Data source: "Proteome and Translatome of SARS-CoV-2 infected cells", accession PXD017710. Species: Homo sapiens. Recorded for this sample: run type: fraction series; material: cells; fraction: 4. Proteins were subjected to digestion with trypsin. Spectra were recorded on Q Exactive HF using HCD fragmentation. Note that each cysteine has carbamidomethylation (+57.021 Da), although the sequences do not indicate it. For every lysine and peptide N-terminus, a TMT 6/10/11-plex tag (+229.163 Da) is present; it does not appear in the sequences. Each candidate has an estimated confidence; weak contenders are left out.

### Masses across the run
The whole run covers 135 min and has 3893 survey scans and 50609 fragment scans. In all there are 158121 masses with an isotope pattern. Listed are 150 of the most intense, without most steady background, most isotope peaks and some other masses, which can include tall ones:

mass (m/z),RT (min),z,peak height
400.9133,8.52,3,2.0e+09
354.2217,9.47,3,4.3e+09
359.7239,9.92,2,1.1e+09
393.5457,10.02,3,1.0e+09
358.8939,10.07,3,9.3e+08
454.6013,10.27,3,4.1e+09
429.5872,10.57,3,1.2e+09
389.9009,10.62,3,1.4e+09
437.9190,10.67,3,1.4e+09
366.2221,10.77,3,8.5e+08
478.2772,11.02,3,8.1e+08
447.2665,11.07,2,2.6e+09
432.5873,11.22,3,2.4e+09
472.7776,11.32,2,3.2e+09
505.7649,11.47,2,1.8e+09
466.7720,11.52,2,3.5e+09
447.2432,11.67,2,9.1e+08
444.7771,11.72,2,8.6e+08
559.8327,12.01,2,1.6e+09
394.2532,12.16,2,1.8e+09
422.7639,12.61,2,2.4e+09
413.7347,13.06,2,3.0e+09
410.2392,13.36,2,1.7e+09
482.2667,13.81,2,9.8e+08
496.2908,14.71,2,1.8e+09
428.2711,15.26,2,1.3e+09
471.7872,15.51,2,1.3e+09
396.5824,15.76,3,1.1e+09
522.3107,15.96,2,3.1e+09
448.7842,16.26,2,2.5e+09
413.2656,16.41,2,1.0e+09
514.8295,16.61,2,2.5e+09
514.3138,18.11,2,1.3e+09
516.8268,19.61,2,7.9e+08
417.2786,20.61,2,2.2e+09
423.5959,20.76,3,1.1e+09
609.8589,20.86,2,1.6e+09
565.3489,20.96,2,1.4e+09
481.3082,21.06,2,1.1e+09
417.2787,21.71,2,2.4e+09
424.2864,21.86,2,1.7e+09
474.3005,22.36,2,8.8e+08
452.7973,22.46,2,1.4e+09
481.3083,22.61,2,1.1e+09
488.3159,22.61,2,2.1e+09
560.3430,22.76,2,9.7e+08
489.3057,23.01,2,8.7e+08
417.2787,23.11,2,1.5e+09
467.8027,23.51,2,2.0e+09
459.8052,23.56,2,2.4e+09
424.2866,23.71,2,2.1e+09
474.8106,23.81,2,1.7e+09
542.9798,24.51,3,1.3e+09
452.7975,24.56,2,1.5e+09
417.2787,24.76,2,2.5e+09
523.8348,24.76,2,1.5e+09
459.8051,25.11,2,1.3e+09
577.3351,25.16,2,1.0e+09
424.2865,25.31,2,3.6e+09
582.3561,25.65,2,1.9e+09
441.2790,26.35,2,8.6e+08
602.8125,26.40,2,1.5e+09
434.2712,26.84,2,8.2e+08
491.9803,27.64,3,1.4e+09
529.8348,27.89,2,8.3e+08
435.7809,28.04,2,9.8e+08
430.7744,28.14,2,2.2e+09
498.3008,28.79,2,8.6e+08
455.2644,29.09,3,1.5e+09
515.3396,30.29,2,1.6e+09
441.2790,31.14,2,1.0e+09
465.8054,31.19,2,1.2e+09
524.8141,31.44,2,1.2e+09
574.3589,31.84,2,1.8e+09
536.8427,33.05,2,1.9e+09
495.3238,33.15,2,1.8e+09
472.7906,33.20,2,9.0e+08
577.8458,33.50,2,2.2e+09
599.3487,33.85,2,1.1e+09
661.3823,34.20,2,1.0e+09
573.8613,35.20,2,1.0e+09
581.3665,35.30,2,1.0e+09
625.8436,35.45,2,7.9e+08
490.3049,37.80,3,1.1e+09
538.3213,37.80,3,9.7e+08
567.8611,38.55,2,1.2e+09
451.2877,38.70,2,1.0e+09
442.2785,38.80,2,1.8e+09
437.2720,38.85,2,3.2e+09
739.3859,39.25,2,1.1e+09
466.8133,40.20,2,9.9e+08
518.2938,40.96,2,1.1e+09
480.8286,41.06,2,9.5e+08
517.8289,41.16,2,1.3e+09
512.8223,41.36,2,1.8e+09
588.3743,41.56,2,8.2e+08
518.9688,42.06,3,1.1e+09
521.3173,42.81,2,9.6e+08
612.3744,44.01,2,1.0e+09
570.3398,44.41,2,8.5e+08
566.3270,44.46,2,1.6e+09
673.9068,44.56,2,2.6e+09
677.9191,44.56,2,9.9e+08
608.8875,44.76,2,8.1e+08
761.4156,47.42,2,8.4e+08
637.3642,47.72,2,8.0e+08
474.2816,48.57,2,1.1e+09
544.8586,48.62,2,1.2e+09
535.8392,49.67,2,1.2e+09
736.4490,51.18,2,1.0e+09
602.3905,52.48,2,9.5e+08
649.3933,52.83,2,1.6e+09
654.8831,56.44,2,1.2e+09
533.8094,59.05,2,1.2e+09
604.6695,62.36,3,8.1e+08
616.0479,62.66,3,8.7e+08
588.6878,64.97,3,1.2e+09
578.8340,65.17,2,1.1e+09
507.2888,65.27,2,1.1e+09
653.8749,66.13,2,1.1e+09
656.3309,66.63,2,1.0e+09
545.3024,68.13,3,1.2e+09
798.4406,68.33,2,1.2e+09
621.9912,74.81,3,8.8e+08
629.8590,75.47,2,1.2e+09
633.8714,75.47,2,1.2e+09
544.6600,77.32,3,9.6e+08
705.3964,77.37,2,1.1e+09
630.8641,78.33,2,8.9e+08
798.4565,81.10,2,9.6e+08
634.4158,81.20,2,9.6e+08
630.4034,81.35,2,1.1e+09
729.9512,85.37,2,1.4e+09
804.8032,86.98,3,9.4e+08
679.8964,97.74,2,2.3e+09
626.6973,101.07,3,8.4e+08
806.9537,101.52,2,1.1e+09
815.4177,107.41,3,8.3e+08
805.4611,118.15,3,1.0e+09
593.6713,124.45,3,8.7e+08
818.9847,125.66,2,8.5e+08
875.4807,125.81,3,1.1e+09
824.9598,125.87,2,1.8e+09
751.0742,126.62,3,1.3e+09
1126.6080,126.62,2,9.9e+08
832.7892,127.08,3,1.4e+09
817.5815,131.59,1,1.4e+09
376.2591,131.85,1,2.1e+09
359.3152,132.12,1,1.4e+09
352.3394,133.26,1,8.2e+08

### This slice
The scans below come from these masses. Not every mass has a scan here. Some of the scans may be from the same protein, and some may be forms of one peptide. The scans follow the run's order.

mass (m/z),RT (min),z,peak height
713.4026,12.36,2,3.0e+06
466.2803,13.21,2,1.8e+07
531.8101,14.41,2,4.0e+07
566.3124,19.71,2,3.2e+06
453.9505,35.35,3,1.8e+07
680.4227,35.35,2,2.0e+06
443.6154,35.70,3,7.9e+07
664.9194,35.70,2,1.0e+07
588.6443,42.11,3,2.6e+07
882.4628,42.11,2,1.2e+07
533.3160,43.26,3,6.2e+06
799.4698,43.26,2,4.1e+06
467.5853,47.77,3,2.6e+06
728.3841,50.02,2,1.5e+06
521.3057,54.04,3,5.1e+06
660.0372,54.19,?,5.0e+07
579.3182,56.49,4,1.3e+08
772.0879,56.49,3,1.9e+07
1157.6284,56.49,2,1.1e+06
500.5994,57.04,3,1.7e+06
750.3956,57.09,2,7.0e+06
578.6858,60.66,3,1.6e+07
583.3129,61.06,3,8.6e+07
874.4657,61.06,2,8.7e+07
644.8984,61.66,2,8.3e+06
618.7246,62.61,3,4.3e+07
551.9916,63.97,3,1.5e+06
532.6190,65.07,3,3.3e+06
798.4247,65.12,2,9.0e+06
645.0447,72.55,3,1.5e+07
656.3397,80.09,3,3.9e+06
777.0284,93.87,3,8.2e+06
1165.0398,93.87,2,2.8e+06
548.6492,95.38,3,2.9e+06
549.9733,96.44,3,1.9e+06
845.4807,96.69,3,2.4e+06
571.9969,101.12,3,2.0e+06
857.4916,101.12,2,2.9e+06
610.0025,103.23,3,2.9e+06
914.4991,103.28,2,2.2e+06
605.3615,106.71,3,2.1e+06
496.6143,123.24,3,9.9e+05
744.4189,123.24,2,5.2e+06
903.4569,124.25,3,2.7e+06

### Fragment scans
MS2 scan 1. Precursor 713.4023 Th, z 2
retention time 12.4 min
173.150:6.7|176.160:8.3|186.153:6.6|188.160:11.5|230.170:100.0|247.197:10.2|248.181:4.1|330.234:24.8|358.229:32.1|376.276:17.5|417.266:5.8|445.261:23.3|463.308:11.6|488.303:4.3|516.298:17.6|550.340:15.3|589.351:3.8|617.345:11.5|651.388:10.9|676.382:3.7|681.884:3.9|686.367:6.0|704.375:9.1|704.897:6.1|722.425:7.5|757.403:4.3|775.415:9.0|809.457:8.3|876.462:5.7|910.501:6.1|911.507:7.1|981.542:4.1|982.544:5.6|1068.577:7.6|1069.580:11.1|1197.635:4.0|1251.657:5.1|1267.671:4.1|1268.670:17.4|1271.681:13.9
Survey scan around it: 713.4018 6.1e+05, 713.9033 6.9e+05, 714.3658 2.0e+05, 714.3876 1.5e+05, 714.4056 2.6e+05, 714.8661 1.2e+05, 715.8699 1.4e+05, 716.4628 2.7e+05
Putative IDs:
1) QSATSATSSK | 99%
What each peak is: 230.170 intact tag, 358.229 b1, 330.234 a1, 445.261 b2, 516.298 b3, 376.276 y1, 550.340 y3, 463.308 y2, 617.345 b4, 651.388 y4, 704.375 b5, 775.415 b6, 809.457 y6, 1068.577 y9, 722.425 y5, 911.507 y7 M+1, 910.501 y7, 686.367 b5-H2O, 417.266 a2, 876.462 b7, 757.403 b6-H2O, 488.303 a3, 981.542 y8, 589.351 a4, 676.382 a5

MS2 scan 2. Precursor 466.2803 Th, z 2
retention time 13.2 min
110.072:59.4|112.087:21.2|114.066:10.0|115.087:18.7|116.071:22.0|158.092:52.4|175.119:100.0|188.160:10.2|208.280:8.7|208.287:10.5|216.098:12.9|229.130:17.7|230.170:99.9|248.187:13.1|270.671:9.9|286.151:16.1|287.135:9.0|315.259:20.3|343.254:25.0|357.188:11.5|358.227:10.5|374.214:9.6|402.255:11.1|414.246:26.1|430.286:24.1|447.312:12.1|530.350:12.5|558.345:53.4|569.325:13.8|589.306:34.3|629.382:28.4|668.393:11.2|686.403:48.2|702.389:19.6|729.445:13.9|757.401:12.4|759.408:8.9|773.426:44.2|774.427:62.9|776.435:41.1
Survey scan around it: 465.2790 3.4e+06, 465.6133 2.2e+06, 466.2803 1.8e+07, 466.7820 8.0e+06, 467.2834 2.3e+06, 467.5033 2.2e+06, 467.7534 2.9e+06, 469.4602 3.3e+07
Putative IDs:
1) LSQAGAR | 99%
What each peak is: 175.119 y1, 230.170 intact tag, 558.345 b3, 158.092 y1-NH3, 686.403 b5, 589.306 y6, 629.382 b4, 343.254 b1, 430.286 b2, 112.087 immonium R-NH3, 315.259 a1, 229.130 y2-NH3, 286.151 y3-NH3, 216.098 SQ internal, 530.350 a3, 357.188 y4-NH3, 668.393 b5-H2O, 374.214 y4, 287.135 SQA internal

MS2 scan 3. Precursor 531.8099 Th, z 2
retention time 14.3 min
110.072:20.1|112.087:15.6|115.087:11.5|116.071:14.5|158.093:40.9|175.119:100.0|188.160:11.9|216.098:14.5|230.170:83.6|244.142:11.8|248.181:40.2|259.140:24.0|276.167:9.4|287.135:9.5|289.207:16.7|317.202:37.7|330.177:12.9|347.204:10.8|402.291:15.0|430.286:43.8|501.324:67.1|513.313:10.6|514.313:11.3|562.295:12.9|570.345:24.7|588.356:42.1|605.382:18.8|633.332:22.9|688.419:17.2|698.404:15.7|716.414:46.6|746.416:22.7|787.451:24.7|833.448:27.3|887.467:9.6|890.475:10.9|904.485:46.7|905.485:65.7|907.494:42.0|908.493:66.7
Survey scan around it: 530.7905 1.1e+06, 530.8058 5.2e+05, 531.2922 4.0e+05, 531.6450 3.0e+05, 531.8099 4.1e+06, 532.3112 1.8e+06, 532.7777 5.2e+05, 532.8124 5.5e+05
Putative IDs:
1) SLASQATR | 99%
What each peak is: 175.119 y1, 230.170 intact tag, 501.324 b3, 716.414 b5, 430.286 b2, 588.356 b4, 158.093 y1-NH3, 317.202 b1, 570.345 b4-H2O, 787.451 b6, 259.140 y2-NH3, 633.332 y6, 746.416 y7, 688.419 a5, 289.207 a1, 698.404 b5-H2O, 112.087 immonium R-NH3, 402.291 a2, 216.098 SQ internal, 562.295 y5, 330.177 y3-NH3, 347.204 y3, 287.135 ASQ internal, 276.167 y2

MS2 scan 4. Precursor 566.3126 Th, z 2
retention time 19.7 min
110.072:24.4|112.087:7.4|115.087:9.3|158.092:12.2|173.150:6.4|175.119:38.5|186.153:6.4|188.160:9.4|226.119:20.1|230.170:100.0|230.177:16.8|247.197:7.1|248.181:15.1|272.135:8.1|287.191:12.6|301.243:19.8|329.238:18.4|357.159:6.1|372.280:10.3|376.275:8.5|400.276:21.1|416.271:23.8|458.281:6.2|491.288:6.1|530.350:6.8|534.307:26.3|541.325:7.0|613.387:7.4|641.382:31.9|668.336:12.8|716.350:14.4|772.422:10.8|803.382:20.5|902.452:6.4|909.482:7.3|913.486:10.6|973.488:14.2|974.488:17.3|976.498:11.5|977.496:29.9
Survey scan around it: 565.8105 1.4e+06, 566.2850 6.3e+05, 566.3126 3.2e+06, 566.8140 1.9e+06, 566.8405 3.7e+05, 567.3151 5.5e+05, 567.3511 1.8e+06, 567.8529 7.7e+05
Putative IDs:
1) VSPQMANR | 99%
What each peak is: 230.170 intact tag, 175.119 y1, 641.382 b4, 416.271 b2, 803.382 y7, 301.243 a1, 329.238 b1, 716.350 y6, 158.092 y1-NH3, 772.422 b5, 272.135 y2-NH3, 112.087 immonium R-NH3, 613.387 a4, 357.159 PQM internal

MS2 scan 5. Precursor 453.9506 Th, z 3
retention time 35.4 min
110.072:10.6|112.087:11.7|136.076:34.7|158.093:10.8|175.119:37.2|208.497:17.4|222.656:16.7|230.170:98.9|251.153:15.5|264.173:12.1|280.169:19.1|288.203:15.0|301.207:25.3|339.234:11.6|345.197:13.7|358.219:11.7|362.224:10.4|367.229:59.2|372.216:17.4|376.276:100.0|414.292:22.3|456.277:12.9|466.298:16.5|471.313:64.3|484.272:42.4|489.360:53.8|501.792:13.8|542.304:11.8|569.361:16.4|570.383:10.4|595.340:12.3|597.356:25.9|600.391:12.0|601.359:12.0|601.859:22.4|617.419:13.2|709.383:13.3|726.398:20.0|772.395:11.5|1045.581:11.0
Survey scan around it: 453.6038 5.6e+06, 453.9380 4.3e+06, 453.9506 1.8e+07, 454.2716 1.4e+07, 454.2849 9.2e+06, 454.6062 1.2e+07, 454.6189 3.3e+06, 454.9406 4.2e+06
Putative IDs:
1) DRLEQLK | 99%
What each peak is: 376.276 y1, 230.170 intact tag, 489.360 y2, 484.272 b2-NH3, 597.356 b3-NH3, 726.398 b4-NH3, 372.216 b4²⁺, 251.153 b2²⁺, 345.197 b1, 617.419 y3, 600.391 y3-NH3, 112.087 immonium R-NH3

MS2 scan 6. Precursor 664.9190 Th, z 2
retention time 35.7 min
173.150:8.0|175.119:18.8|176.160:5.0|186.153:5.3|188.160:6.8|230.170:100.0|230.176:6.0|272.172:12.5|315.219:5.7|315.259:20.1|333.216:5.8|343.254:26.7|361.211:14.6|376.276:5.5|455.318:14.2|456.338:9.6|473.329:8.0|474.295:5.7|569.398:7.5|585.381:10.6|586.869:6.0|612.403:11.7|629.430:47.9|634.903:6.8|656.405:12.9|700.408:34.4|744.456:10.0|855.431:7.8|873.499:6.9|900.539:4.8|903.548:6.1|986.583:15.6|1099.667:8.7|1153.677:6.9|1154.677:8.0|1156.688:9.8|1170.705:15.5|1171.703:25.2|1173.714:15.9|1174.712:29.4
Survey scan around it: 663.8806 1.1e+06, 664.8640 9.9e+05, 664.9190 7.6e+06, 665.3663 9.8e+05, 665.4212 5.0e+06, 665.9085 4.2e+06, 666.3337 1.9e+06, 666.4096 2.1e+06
Putative IDs:
1) LIEDKPR | 99%
What each peak is: 230.170 intact tag, 629.430 y3, 700.408 b4, 343.254 b1, 315.259 a1, 175.119 y1, 986.583 y6, 455.318 KP internal, 656.405 parent-NH3²⁺, 272.172 y2, 612.403 y3-NH3, 585.381 b3, 744.456 y4, 456.338 b2, 873.499 y5

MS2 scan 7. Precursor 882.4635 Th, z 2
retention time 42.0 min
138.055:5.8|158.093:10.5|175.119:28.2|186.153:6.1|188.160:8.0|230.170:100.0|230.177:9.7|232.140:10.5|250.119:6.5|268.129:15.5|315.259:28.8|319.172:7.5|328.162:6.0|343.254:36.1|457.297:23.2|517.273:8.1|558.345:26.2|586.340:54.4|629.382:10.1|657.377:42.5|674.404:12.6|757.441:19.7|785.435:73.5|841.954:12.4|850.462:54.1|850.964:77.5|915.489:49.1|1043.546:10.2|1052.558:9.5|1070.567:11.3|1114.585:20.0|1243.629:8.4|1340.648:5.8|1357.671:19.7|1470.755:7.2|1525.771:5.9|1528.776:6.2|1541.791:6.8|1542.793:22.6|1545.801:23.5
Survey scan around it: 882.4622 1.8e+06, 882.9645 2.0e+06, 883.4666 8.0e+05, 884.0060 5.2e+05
Putative IDs:
1) LNEAQPSTIATSM[Oxidation]R | 99%
What each peak is: 230.170 intact tag, 850.964 parent-CH4SO²⁺ M+1, 785.435 b5, 586.340 b3, 850.462 parent-CH4SO²⁺, 915.489 y9-CH4SO, 657.377 b4, 343.254 b1, 315.259 a1, 175.119 y1, 558.345 a3, 457.297 b2, 1114.585 y11-CH4SO, 757.441 a5, 1357.671 y13-CH4SO, 1070.567 b8, 158.093 y1-NH3, 1043.546 y10-CH4SO, 629.382 a4, 1052.558 b8-H2O, 1243.629 y12-CH4SO, 517.273 y5-CH4SO

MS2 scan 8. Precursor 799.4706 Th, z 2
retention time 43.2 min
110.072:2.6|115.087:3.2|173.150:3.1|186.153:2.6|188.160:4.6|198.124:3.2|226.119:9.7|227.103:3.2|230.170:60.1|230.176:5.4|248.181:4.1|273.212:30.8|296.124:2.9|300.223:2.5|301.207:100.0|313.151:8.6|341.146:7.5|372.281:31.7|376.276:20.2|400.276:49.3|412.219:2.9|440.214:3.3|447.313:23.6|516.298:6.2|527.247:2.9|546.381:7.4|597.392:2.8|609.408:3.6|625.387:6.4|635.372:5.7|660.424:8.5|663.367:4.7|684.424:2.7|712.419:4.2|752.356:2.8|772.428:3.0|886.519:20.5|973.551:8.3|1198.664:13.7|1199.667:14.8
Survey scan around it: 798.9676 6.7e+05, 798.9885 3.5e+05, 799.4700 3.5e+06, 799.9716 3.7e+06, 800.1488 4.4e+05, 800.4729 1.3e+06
Putative IDs:
1) AVPQSPENVAK | 99%
What each peak is: 301.207 b1, 230.170 intact tag, 400.276 b2, 372.281 a2, 273.212 a1, 447.313 y2, 886.519 y6, 376.276 y1, 1199.667 y9 M+1, 1198.664 y9, 226.119 PQ internal, 313.151 PQS internal, 660.424 y4, 973.551 y7, 341.146 PEN internal, 546.381 y3, 625.387 b4, 712.419 b5, 440.214 PENV internal, 227.103 PE internal, 198.124 PQ-CO internal, 412.219 VPQS internal, 597.392 a4, 684.424 a5

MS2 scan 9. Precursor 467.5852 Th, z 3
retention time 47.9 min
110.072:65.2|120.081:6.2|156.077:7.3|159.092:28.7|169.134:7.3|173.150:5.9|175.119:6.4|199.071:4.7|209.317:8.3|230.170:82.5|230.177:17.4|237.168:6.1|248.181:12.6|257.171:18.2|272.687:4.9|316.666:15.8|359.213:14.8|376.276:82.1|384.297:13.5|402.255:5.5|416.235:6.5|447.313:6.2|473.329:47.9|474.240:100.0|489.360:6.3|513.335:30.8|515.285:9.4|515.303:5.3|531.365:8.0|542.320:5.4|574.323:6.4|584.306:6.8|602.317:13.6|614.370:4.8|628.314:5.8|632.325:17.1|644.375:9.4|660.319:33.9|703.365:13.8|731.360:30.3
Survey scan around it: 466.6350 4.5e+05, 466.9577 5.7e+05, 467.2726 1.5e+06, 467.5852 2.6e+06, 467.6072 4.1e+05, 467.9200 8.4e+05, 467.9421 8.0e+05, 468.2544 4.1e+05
Putative IDs:
1) EDWPMHK | 99%
What each peak is: 474.240 b2, 230.170 intact tag, 376.276 y1, 110.072 immonium H, 660.319 b3, 513.335 y2, 159.092 immonium W, 257.171 y2²⁺, 632.325 a3, 359.213 b1, 644.375 y3

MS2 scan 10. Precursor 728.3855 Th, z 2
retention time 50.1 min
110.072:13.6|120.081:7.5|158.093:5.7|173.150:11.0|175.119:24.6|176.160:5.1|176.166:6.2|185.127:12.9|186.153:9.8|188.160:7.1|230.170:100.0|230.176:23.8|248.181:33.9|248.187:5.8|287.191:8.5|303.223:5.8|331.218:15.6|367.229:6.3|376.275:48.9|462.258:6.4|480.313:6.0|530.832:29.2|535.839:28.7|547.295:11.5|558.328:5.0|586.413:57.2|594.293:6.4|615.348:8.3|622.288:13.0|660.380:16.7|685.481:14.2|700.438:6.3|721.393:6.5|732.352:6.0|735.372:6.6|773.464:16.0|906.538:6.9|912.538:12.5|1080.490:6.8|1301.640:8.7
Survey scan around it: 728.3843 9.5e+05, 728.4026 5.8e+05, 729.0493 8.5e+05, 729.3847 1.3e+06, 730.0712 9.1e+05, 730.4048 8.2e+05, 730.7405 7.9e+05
Putative IDs:
1) TMCLTEDK | 99%
What each peak is: 230.170 intact tag, 376.275 y1, 331.218 b1, 622.288 b3, 1080.490 b7, 735.372 b4, 721.393 y4, 594.293 a3, 462.258 b2, 303.223 a1

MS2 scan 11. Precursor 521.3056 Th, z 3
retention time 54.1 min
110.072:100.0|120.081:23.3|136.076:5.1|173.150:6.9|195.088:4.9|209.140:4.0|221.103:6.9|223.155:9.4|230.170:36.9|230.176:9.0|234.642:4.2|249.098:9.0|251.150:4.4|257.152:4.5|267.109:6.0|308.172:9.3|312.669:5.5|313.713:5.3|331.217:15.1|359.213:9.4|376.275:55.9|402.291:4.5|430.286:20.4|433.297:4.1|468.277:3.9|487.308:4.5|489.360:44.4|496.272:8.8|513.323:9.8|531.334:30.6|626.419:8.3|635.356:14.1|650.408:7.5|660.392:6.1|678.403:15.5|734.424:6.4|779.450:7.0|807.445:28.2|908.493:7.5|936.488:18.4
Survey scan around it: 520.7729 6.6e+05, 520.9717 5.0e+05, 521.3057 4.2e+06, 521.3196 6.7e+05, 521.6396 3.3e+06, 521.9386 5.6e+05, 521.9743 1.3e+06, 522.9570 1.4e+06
Putative IDs:
1) TVTFEEHIK | 99%
What each peak is: 110.072 immonium H, 376.275 y1, 489.360 y2, 230.170 intact tag, 531.334 b3, 807.445 b5, 120.081 immonium F, 430.286 b2, 936.488 b6, 678.403 b4, 331.217 b1, 513.323 b3-H2O, 223.155 HI-CO internal, 249.098 EH-H2O internal, 626.419 y3, 908.493 a6, 650.408 a4, 779.450 a5, 660.392 b4-H2O, 267.109 EH internal, 313.713 y3²⁺, 402.291 a2, 251.150 HI internal

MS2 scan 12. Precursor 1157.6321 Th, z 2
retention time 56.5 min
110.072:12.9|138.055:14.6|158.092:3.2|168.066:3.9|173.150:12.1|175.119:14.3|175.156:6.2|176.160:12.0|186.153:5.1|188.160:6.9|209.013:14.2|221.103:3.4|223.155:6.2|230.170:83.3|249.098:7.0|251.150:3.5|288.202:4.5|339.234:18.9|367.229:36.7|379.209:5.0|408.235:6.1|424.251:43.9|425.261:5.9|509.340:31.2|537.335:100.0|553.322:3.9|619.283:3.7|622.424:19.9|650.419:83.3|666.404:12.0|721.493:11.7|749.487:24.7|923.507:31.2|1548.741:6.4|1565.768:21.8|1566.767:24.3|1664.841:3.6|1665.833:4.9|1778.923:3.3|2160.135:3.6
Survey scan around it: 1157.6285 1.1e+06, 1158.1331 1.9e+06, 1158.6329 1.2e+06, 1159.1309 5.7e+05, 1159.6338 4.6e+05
Putative IDs:
1) HGLLVPNNTTDQELQHIR | 99%
What each peak is: 537.335 b3, 230.170 intact tag, 650.419 b4, 424.251 b2, 367.229 b1, 923.507 y7, 509.340 a3, 749.487 b5, 1566.767 y13 M+1, 1565.768 y13, 622.424 a4, 339.234 a1, 175.119 y1, 110.072 immonium H, 666.404 y5, 721.493 a5, 1548.741 y13-NH3, 223.155 HI-CO internal, 408.235 y3-NH3, 425.261 y3, 379.209 LQH internal, 1665.833 y14 M+1, 288.202 y2, 553.322 y4, 1664.841 y14, 251.150 HI internal, 158.092 y1-NH3

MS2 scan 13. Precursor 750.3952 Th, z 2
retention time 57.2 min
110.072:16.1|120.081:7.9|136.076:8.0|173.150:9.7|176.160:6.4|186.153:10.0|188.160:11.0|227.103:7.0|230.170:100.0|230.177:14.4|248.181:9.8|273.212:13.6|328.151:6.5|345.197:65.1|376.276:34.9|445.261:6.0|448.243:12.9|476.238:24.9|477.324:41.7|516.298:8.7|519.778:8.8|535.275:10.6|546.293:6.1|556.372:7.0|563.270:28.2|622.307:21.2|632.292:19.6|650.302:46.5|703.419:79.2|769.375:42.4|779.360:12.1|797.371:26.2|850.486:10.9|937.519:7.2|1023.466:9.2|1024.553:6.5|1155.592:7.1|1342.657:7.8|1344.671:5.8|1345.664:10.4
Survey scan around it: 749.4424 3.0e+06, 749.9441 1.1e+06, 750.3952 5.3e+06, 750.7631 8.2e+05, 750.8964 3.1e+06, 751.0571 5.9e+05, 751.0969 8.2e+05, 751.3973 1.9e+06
Putative IDs:
1) DMSSFPETK | 99%
What each peak is: 230.170 intact tag, 703.419 y4, 345.197 b1, 650.302 b4, 769.375 a5, 477.324 y2, 376.276 y1, 563.270 b3, 797.371 b5, 476.238 b2, 622.307 a4, 632.292 b4-H2O, 448.243 a2, 779.360 b5-H2O, 850.486 y5, 535.275 a3, 1023.466 b7, 120.081 immonium F, 937.519 y6, 1155.592 y8, 227.103 PE internal, 328.151 PET internal, 1024.553 y7

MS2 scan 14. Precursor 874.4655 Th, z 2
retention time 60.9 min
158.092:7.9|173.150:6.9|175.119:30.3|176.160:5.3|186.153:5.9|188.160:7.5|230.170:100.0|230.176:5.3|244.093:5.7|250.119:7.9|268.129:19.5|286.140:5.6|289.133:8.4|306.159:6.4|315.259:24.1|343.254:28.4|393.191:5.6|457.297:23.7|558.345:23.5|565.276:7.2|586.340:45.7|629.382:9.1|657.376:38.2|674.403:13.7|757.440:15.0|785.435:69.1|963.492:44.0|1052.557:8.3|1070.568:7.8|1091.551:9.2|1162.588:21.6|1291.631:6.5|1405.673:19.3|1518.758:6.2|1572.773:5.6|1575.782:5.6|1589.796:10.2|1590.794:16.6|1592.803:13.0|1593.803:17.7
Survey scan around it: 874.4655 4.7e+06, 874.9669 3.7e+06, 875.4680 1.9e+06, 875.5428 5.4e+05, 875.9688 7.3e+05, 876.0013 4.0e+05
Relative to scan 7, the neutral mass is about 16.00 Da lighter. The peaks in common include scan 7's b1, b2, b3, b4, b5, b8 and y1.
Putative IDs:
1) LNEAQPSTIATSMR | 99%
What each peak is: 230.170 intact tag, 785.435 b5, 586.340 b3, 963.492 y9, 657.376 b4, 175.119 y1, 343.254 b1, 315.259 a1, 457.297 b2, 558.345 a3, 1162.588 y11, 268.129 PST-H2O internal, 1405.673 y13, 757.440 a5, 1091.551 y10, 629.382 a4, 289.133 y2-NH3, 1052.557 b8-H2O, 158.092 y1-NH3, 1070.568 b8, 565.276 y5, 1291.631 y12, 306.159 y2, 244.093 NE internal, 286.140 PST internal, 393.191 y3

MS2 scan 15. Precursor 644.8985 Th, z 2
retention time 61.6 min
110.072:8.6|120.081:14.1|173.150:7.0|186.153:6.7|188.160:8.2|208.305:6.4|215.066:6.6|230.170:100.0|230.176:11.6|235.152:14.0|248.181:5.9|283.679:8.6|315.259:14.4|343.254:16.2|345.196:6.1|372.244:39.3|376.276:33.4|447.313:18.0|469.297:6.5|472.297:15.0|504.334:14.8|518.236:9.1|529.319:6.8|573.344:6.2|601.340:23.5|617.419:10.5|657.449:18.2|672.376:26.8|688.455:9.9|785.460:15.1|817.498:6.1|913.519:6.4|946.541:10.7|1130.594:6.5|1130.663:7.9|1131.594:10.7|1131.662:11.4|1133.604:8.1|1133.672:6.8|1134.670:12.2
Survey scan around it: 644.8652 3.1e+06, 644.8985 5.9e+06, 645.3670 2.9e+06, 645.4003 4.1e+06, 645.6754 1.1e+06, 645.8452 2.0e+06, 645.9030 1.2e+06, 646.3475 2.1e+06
Putative IDs:
1) IEEALQK | 65%
2) LEEALQK | 35%
These differ only by I and L, which have the same mass.
What each peak is for the leading candidate: 230.170 intact tag, 376.276 y1, 672.376 b4, 601.340 b3, 343.254 b1, 785.460 b5, 472.297 b2, 504.334 y2, 315.259 a1, 946.541 y6, 617.419 y3, 688.455 y4, 913.519 b6, 573.344 a3, 817.498 y5

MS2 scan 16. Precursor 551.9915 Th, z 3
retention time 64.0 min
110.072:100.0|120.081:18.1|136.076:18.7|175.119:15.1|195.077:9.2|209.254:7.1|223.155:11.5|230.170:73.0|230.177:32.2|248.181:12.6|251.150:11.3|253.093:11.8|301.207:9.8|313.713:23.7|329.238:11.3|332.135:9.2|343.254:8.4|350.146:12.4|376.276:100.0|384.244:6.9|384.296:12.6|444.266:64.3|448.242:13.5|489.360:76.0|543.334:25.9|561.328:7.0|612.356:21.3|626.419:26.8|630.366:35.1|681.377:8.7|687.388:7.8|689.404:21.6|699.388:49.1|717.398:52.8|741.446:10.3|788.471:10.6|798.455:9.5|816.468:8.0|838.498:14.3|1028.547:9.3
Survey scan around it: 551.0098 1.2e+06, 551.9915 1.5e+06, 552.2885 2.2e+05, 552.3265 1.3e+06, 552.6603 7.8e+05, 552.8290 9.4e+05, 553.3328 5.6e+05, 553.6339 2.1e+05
Putative IDs:
1) VDVSSVPDHLK | 99%
What each peak is: 110.072 immonium H, 376.276 y1, 489.360 y2, 230.170 intact tag, 444.266 b2, 717.398 b5, 699.388 b5-H2O, 630.366 b4, 626.419 y3, 543.334 b3, 313.713 y3²⁺, 689.404 a5, 612.356 b4-H2O, 838.498 y5, 350.146 PDH internal, 253.093 DH internal, 223.155 HL-CO internal, 329.238 b1, 251.150 HL internal, 788.471 a6, 741.446 y4, 798.455 b6-H2O, 1028.547 b8, 816.468 b6

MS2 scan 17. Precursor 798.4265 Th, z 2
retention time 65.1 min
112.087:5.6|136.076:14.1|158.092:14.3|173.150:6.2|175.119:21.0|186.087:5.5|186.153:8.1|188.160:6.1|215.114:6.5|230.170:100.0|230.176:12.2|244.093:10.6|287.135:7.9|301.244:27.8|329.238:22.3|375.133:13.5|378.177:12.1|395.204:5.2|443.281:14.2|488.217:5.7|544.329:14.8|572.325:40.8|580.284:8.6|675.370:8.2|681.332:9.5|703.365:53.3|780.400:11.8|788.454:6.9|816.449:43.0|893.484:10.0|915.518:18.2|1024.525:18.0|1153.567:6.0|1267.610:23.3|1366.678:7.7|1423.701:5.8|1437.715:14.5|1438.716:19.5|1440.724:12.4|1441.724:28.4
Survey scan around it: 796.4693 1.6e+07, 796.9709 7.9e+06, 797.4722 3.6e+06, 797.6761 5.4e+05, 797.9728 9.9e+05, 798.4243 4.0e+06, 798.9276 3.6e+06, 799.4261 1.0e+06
Putative IDs:
1) VNEMIVTGQYGR | 99%
What each peak is: 230.170 intact tag, 703.365 b4, 816.449 b5, 572.325 b3, 301.244 a1, 1267.610 y11, 329.238 b1, 175.119 y1, 915.518 b6, 1024.525 y9, 544.329 a3, 158.092 y1-NH3, 443.281 b2, 136.076 immonium Y, 375.133 NEM internal, 378.177 y3-NH3, 780.400 y7, 244.093 NE internal, 893.484 y8, 681.332 y6, 580.284 y5, 675.370 a4, 287.135 TGQ internal, 788.454 a5, 215.114 y2-NH3, 1153.567 y10, 488.217 NEMI internal, 112.087 immonium R-NH3, 186.087 GQ internal, 395.204 y3

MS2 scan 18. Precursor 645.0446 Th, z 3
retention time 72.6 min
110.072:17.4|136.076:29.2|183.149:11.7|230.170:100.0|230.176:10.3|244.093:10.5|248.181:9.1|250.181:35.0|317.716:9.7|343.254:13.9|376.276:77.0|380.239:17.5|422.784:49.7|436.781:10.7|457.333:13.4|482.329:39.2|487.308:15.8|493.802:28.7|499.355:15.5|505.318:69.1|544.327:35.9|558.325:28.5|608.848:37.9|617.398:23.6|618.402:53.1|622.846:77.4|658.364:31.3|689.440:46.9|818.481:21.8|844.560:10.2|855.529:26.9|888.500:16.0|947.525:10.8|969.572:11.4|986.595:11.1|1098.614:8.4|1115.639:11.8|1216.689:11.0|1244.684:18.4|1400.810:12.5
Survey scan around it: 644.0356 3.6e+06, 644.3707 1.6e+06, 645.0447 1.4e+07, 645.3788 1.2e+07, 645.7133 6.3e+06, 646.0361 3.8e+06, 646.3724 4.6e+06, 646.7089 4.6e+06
Putative IDs:
1) LRYPINEEALEK | 99%
What each peak is: 230.170 intact tag, 622.846 b8²⁺, 376.276 y1, 505.318 y2, 618.402 y3, 689.440 y4, 482.329 b2-NH3, 250.181 b2²⁺, 658.364 b9²⁺, 136.076 immonium Y, 493.802 b6²⁺, 558.325 b7²⁺, 855.529 b5-NH3, 818.481 y5, 1244.684 b8, 380.239 b4²⁺, 487.308 y2-H2O, 499.355 b2, 343.254 b1, 1115.639 b7, 969.572 b6-NH3, 986.595 b6, 1216.689 a8, 947.525 y6, 436.781 b5²⁺, 244.093 NE internal, 1098.614 b7-NH3

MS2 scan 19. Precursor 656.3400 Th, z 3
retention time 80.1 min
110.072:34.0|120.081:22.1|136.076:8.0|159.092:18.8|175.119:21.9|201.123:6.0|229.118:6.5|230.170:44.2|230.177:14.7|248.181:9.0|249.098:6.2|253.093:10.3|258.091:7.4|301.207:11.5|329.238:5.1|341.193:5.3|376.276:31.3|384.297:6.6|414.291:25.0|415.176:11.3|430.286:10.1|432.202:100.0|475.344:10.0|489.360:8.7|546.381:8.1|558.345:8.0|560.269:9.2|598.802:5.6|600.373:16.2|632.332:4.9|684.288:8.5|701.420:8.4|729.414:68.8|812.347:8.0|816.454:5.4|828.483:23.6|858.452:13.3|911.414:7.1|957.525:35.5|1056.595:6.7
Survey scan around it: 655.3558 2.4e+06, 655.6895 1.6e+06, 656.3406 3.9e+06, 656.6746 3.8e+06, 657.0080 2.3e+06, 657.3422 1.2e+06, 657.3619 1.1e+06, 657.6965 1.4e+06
Putative IDs:
1) ALWEVEVVQHDPCR | 99%
What each peak is: 432.202 y3, 729.414 b4, 230.170 intact tag, 957.525 b6, 110.072 immonium H, 414.291 b2, 828.483 b5, 175.119 y1, 159.092 immonium W, 600.373 b3, 301.207 b1, 415.176 y3-NH3, 253.093 HD internal, 684.288 y5, 701.420 a4, 812.347 y6, 258.091 PC internal, 911.414 y7, 1056.595 b7, 229.118 EV internal, 201.123 EV-CO internal

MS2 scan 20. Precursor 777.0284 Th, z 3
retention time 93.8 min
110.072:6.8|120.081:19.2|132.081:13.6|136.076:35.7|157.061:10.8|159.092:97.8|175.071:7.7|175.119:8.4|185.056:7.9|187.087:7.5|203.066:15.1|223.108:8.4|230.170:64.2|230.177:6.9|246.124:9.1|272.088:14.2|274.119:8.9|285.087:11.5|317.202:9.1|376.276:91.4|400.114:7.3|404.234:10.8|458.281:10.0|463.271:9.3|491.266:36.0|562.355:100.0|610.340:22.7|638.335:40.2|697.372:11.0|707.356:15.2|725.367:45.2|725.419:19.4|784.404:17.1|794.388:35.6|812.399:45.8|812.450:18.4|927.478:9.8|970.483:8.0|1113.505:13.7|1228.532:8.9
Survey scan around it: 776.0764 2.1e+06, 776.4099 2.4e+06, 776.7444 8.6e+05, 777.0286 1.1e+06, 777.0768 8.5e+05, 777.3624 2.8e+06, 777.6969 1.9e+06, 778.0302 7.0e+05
Putative IDs:
1) SSSFSSWDDSSDSYWK | 99%
What each peak is: 562.355 y2, 159.092 immonium W, 376.276 y1, 230.170 intact tag, 812.399 b6, 725.367 b5, 638.335 b4, 491.266 b3, 136.076 immonium Y, 794.388 b6-H2O, 610.340 a4, 725.419 y3, 120.081 immonium F, 812.450 y4, 784.404 a6, 707.356 b5-H2O, 203.066 DS internal, 1113.505 b8, 697.372 a5, 157.061 SS-H2O internal, 404.234 b2, 927.478 y5, 463.271 a3, 317.202 b1, 246.124 SW-CO internal, 274.119 SW internal, 1228.532 b9, 185.056 DS-H2O internal, 175.071 SS internal

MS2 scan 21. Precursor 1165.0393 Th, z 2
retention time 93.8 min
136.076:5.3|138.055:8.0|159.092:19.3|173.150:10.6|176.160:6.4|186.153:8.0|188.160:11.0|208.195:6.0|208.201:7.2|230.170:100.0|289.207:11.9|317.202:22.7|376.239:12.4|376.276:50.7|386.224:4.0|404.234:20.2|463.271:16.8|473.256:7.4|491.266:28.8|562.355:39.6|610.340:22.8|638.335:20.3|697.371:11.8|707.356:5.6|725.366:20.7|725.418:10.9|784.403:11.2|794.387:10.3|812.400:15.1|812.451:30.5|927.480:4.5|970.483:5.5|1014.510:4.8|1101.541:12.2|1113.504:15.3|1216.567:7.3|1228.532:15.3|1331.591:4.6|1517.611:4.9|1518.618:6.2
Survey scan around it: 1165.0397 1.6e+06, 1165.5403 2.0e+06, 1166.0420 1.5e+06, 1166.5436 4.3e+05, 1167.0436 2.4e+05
The same neutral mass as scan 20, at another charge and at about the same time. The peaks in common include scan 20's b6, b8, b9, y1, y2, y3, y4 and y5.
Putative IDs:
1) SSSFSSWDDSSDSYWK | 99%
What each peak is: 230.170 intact tag, 376.276 y1, 562.355 y2, 812.451 y4, 491.266 b3, 610.340 a4, 317.202 b1, 725.366 b5, 638.335 b4, 404.234 b2, 159.092 immonium W, 463.271 a3, 1228.532 b9, 1113.504 b8, 812.400 b6, 376.239 a2, 1101.541 y7, 289.207 a1, 697.371 a5, 784.403 a6, 725.418 y3, 794.387 b6-H2O, 473.256 b3-H2O, 1216.567 y8, 1518.618 b12 M+1, 707.356 b5-H2O, 136.076 immonium Y, 1517.611 b12, 1014.510 y6, 1331.591 y9, 927.480 y5, 386.224 b2-H2O

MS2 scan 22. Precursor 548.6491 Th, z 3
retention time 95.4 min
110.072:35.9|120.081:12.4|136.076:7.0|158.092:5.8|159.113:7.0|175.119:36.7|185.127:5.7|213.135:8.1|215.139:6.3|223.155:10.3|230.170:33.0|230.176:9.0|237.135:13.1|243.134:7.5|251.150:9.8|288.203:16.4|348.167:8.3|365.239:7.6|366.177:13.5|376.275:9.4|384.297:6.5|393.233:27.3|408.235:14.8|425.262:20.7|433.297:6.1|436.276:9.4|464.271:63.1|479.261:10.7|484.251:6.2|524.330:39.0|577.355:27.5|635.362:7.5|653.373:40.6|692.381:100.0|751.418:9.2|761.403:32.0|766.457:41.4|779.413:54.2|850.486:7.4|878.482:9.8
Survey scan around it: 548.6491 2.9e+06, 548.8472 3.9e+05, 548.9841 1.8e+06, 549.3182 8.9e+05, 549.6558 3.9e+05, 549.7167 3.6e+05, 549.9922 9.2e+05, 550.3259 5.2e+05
Putative IDs:
1) YAIDSVLEVHIR | 99%
What each peak is: 692.381 b4, 464.271 b2, 779.413 b5, 766.457 y6, 653.373 y5, 524.330 y4, 175.119 y1, 110.072 immonium H, 230.170 intact tag, 761.403 b5-H2O, 577.355 b3, 393.233 b1, 425.262 y3, 288.203 y2, 408.235 y3-NH3, 366.177 EVH internal, 237.135 VH internal, 479.261 LEVH internal, 223.155 HI-CO internal, 878.482 b6, 251.150 HI internal, 436.276 a2, 751.418 a5, 348.167 EVH-H2O internal, 213.135 y3²⁺, 365.239 a1, 243.134 LE internal, 635.362 y5-H2O, 850.486 a6, 136.076 immonium Y, 215.139 LE-CO internal, 158.092 y1-NH3, 185.127 AI internal

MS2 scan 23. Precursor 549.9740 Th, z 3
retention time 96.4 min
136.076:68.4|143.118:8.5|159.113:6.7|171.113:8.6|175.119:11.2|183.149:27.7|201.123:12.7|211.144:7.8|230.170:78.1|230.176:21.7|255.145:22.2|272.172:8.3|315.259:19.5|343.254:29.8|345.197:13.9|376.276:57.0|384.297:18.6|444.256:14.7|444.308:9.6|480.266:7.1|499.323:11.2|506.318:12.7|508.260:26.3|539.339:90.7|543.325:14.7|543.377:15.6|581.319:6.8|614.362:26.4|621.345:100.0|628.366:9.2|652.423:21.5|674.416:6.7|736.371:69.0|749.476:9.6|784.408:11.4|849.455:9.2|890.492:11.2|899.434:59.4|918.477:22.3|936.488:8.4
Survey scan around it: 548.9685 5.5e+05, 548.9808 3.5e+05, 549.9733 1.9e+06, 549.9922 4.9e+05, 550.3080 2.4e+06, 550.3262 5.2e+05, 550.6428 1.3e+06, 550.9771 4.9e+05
Putative IDs:
1) IYDYDPLYK | 99%
What each peak is: 621.345 b3, 539.339 y2, 230.170 intact tag, 136.076 immonium Y, 899.434 b5, 376.276 y1, 343.254 b1, 183.149 PL-CO internal, 652.423 y3, 315.259 a1, 506.318 b2, 784.408 b4, 749.476 y4, 211.144 PL internal
Probably co-isolated: DYIDISVAVATPR, 3+, precursor 550.31. Ions: 175.119 y1, 272.172 y2, 444.256 y4, 508.260 b2, 543.325 y5, 614.362 y6, 736.371 b4, 849.455 b5, 936.488 b6

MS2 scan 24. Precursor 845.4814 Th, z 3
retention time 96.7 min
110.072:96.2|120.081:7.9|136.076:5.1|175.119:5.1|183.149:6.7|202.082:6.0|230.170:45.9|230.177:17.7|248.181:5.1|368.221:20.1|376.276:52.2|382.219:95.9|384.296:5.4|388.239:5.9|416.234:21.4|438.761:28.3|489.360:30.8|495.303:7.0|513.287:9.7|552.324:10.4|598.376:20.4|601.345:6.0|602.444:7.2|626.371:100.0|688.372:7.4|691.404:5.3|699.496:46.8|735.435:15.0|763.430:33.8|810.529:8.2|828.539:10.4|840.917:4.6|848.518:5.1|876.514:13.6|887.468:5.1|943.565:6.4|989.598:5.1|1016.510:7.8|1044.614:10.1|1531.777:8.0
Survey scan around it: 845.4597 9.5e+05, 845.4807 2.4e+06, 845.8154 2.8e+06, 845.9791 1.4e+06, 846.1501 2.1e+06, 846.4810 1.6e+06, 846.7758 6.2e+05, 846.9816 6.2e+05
Putative IDs:
1) GEPLHIINSSNVTDEPLLK | 99%
What each peak is: 626.371 b4, 110.072 immonium H, 382.219 b5²⁺, 376.276 y1, 699.496 y4, 230.170 intact tag, 763.430 b5, 489.360 y2, 438.761 b6²⁺, 416.234 b2, 598.376 a4, 735.435 a5, 876.514 b6, 552.324 b8²⁺, 828.539 y5, 1044.614 y7, 513.287 b3, 810.529 y5-H2O, 602.444 y3, 495.303 b7²⁺, 943.565 y6, 202.082 NS internal, 388.239 a2, 848.518 a6, 989.598 b7

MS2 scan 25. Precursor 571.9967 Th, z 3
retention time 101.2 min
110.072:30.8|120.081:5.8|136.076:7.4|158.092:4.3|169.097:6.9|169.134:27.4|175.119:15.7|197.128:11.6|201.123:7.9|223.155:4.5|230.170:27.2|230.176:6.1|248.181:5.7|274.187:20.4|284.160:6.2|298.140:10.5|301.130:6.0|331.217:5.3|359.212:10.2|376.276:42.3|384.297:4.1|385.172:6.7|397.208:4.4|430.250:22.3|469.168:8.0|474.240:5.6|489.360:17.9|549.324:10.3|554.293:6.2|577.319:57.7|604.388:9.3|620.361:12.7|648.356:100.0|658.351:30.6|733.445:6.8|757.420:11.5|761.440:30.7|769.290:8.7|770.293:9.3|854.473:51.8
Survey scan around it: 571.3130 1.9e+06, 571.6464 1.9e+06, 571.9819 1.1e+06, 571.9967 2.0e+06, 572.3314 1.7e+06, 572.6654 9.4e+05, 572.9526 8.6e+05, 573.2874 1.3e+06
Putative IDs:
1) EAFAIVPVSPAEVR | 99%
What each peak is: 648.356 b4, 577.319 b3, 854.473 y8, 761.440 b5, 658.351 y6, 169.134 VP-CO internal, 230.170 intact tag, 430.250 b2, 274.187 y2, 175.119 y1, 620.361 a4, 197.128 VP internal, 757.420 y7, 298.140 PAE internal, 549.324 a3, 359.212 b1, 169.097 PA internal, 733.445 a5, 385.172 SPAE internal, 554.293 y5-NH3, 284.160 PVS internal, 120.081 immonium F, 331.217 a1, 397.208 PAEV internal, 158.092 y1-NH3

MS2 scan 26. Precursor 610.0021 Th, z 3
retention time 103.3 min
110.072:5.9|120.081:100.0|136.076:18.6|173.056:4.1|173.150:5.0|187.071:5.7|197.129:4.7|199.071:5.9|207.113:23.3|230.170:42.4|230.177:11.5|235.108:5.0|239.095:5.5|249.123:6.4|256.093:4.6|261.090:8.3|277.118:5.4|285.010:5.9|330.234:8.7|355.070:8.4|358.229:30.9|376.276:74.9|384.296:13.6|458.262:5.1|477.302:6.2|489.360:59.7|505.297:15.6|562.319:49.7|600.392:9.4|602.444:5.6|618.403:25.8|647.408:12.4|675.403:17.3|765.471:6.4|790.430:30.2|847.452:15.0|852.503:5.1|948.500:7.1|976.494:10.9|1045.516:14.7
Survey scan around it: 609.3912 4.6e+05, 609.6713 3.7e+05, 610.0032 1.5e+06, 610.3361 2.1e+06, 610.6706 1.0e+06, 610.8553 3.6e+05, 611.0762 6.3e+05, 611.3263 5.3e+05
Putative IDs:
1) QFGIDGESFELK | 99%
What each peak is: 120.081 immonium F, 376.276 y1, 489.360 y2, 562.319 b3, 230.170 intact tag, 358.229 b1, 790.430 b5, 618.403 y3, 207.113 SF-CO internal, 675.403 b4, 505.297 b2, 847.452 b6, 1045.516 b8-H2O, 647.408 a4, 976.494 b7, 600.392 y3-H2O, 330.234 a1, 948.500 a7, 765.471 y4, 249.123 FE-CO internal, 477.302 a2, 187.071 GE internal, 277.118 FE internal, 852.503 y5, 235.108 SF internal, 173.056 DG internal

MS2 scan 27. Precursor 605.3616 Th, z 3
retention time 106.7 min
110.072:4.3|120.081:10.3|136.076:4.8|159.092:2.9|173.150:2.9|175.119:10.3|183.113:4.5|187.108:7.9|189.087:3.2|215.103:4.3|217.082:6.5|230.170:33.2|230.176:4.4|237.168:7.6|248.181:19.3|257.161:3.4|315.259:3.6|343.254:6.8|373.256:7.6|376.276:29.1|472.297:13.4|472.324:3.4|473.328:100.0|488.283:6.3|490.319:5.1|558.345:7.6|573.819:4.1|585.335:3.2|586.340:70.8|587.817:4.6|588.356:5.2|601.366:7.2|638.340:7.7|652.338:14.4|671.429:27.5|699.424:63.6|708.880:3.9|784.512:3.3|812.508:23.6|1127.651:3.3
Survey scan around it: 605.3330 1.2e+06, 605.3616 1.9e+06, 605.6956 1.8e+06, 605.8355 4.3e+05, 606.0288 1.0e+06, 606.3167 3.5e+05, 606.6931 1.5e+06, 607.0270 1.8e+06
Putative IDs:
1) LENIIVTDVDPK | 99%
What each peak is: 473.328 y2, 586.340 b3, 699.424 b4, 230.170 intact tag, 376.276 y1, 671.429 a4, 812.508 b5, 472.297 b2, 187.108 DV-CO internal, 558.345 a3, 237.168 y2²⁺, 343.254 b1, 217.082 TD internal, 588.356 y3, 215.103 DV internal, 315.259 a1, 784.512 a5, 1127.651 b8, 189.087 TD-CO internal

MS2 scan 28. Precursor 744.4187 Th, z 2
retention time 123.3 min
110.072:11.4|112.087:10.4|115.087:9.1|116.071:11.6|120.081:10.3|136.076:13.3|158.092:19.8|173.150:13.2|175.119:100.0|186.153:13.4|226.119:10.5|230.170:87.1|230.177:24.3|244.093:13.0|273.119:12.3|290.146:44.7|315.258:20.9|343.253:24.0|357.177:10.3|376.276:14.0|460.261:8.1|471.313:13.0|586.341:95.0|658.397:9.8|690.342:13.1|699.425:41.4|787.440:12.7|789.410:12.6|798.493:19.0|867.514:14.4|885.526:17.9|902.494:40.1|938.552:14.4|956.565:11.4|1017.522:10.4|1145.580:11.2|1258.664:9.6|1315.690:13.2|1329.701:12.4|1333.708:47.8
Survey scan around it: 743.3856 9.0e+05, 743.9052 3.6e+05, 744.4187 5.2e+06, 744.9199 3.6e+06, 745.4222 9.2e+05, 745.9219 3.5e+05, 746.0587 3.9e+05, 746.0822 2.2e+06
Putative IDs:
1) LQDIVSALEDR | 99%
What each peak is: 175.119 y1, 586.341 b3, 230.170 intact tag, 290.146 y2, 699.425 b4, 902.494 y8, 343.253 b1, 315.258 a1, 158.092 y1-NH3, 798.493 b5, 885.526 b6, 938.552 b7-H2O, 867.514 b6-H2O, 690.342 y6, 471.313 b2, 244.093 QD internal, 789.410 y7, 273.119 y2-NH3, 956.565 b7, 1145.580 y10, 112.087 immonium R-NH3, 1017.522 y9, 357.177 QDI internal

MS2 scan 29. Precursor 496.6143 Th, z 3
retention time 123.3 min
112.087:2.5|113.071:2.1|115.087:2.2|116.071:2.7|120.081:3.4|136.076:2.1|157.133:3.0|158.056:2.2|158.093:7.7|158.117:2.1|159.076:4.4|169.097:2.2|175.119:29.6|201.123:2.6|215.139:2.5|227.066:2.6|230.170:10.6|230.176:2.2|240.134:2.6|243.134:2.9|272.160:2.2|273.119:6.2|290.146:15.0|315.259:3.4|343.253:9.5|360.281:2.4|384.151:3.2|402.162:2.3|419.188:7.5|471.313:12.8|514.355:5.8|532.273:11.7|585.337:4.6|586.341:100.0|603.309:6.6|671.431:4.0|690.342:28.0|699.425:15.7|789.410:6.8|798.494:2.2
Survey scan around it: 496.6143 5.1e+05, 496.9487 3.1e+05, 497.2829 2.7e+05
The same neutral mass as scan 28, in a different charge state and at about the same time. The peaks in common include that scan's b2, b3, b4, b5, y1, y2, y6 and y7.
Putative IDs:
1) LQDIVSALEDR | 99%
What each peak is: 586.341 b3, 175.119 y1, 690.342 y6, 699.425 b4, 290.146 y2, 471.313 b2, 532.273 y4, 230.170 intact tag, 343.253 b1, 158.093 y1-NH3, 419.188 y3, 789.410 y7, 603.309 y5, 273.119 y2-NH3, 159.076 SA internal, 671.431 a4, 315.259 a1, 243.134 LE internal, 112.087 immonium R-NH3, 215.139 LE-CO internal, 402.162 y3-NH3, 798.494 b5, 272.160 SAL internal

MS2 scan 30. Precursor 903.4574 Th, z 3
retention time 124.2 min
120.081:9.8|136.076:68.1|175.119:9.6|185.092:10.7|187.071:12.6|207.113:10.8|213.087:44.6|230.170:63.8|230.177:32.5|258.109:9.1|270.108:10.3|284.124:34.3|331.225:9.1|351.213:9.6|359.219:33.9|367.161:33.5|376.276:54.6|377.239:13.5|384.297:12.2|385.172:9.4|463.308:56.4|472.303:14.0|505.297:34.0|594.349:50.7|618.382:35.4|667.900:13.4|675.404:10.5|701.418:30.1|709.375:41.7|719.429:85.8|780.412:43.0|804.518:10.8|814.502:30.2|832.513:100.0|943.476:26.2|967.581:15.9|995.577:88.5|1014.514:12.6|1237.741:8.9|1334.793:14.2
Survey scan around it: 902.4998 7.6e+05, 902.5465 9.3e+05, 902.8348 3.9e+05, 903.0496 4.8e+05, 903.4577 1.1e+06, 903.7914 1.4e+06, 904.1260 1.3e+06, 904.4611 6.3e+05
Putative IDs:
1) FQLTLYPDATEGEAYADMSK | 99%
What each peak is: 832.513 b5, 995.577 b6, 719.429 b4, 136.076 immonium Y, 230.170 intact tag, 463.308 y2, 376.276 y1, 594.349 y3, 213.087 PD internal, 780.412 y5, 709.375 y4, 618.382 b3, 284.124 PDA internal, 505.297 b2, 814.502 b5-H2O, 701.418 b4-H2O, 943.476 y6, 967.581 a6, 377.239 b1, 1014.514 y7, 187.071 DA internal, 804.518 a5, 185.092 PD-CO internal, 120.081 immonium F, 385.172 PDAT internal, 258.109 GEA internal

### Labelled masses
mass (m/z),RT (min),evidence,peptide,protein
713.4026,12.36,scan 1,QSATSATSSK,ITPR1 (or a close relative)
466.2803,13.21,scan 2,LSQAGAR,APOBEC3B (or a close relative)
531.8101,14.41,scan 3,SLASQATR,ARFGAP3
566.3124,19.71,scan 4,VSPQMANR,RCL1
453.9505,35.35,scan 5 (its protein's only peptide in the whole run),DRLEQLK,STX3 (rests on one peptide)
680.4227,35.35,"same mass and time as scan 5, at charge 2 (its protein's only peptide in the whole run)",DRLEQLK,STX3 (rests on one peptide)
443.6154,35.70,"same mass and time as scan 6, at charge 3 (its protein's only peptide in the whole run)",LIEDKPR,SRSF6 (rests on one peptide)
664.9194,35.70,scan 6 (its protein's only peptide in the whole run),LIEDKPR,SRSF6 (rests on one peptide)
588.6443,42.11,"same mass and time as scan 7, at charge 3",LNEAQPSTIATSM[Oxidation]R,EIF6
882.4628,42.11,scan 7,LNEAQPSTIATSM[Oxidation]R,EIF6
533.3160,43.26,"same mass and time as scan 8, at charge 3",AVPQSPENVAK,VPS13C
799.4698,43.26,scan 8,AVPQSPENVAK,VPS13C
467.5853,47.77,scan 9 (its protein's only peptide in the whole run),EDWPMHK,SMYD2 (rests on one peptide)
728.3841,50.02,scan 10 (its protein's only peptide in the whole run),TMCLTEDK,ZC3HC1 (rests on one peptide)
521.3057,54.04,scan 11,TVTFEEHIK,ITPR1
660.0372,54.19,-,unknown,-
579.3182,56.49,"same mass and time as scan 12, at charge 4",HGLLVPNNTTDQELQHIR,EIF6
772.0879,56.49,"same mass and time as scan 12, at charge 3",HGLLVPNNTTDQELQHIR,EIF6
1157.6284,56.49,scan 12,HGLLVPNNTTDQELQHIR,EIF6
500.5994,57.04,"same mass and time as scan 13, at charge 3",DMSSFPETK,PLCG1
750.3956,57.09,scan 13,DMSSFPETK,PLCG1
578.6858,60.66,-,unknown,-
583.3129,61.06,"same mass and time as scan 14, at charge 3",LNEAQPSTIATSMR,EIF6
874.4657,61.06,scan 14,LNEAQPSTIATSMR,EIF6
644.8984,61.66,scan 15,IEEALQK (I or L uncertain),VPS13C (or a close relative)
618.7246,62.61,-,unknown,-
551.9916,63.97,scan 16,VDVSSVPDHLK,VPS13C
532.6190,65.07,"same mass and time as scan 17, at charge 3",VNEMIVTGQYGR,MRPL21
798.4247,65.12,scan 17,VNEMIVTGQYGR,MRPL21
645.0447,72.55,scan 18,LRYPINEEALEK,PLCG1
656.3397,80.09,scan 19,ALWEVEVVQHDPCR,ITPR1
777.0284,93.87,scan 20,SSSFSSWDDSSDSYWK,ARFGAP3
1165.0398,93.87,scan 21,SSSFSSWDDSSDSYWK,ARFGAP3
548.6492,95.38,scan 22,YAIDSVLEVHIR,VPS13C
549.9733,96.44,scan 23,IYDYDPLYK,APOBEC3B (or a close relative)
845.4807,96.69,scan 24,GEPLHIINSSNVTDEPLLK,VPS13C
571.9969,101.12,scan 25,EAFAIVPVSPAEVR,ITPR1
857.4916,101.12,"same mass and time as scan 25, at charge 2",EAFAIVPVSPAEVR,ITPR1
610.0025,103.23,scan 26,QFGIDGESFELK,RCL1
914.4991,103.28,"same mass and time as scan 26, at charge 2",QFGIDGESFELK,RCL1
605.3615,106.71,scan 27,LENIIVTDVDPK,VPS13C
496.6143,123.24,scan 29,LQDIVSALEDR,ITPR1
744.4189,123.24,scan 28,LQDIVSALEDR,ITPR1
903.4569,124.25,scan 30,FQLTLYPDATEGEAYADMSK,VPS13C

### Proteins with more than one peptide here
- Scans 1, 11, 19, 25, 28 and 29: 5 peptides of Inositol 1,4,5-trisphosphate-gated calcium channel ITPR1 (ITPR1, Q14643). These scans cover residues 270-293, 428-441, 1613-1623 and 2633-2641 of its 2758 residues. 1 of the peptides could also come from a close relative.
- Scans 2 and 23: 2 peptides of DNA dC->dU-editing enzyme APOBEC-3B (APOBEC3B, Q9UH17). These scans cover residues 138-144 and 312-320 of its 382 residues. Each could also come from a close relative.
- Scans 3, 20 and 21: 2 peptides of ADP-ribosylation factor GTPase-activating protein 3 (ARFGAP3, Q9NP61). These scans cover residues 119-126 and 365-380 of its 516 residues.
- Scans 4 and 26: 2 peptides of RNA 3'-terminal phosphate cyclase-like protein (RCL1, Q9Y2P8). These scans cover residues 142-153 and 200-207 of its 373 residues.
- Scans 7, 12 and 14: 2 peptides of Eukaryotic translation initiation factor 6 (EIF6, P56537). These scans cover residues 68-85 and 224-237 of its 245 residues.
- Scans 8, 15, 16, 22, 24, 27 and 30: 7 peptides of Intermembrane lipid transfer protein VPS13C (VPS13C, Q709C8). These scans cover residues 118-124, 376-387, 1129-1140, 1489-1507, 1672-1691, 1908-1918 and 2067-2077 of its 3753 residues. 1 of the peptides could also come from a close relative.
- Scans 13 and 18: 2 peptides of 1-phosphatidylinositol 4,5-bisphosphate phosphodiesterase gamma-1 (PLCG1, P19174). These scans cover residues 752-763 and 979-987 of its 1290 residues.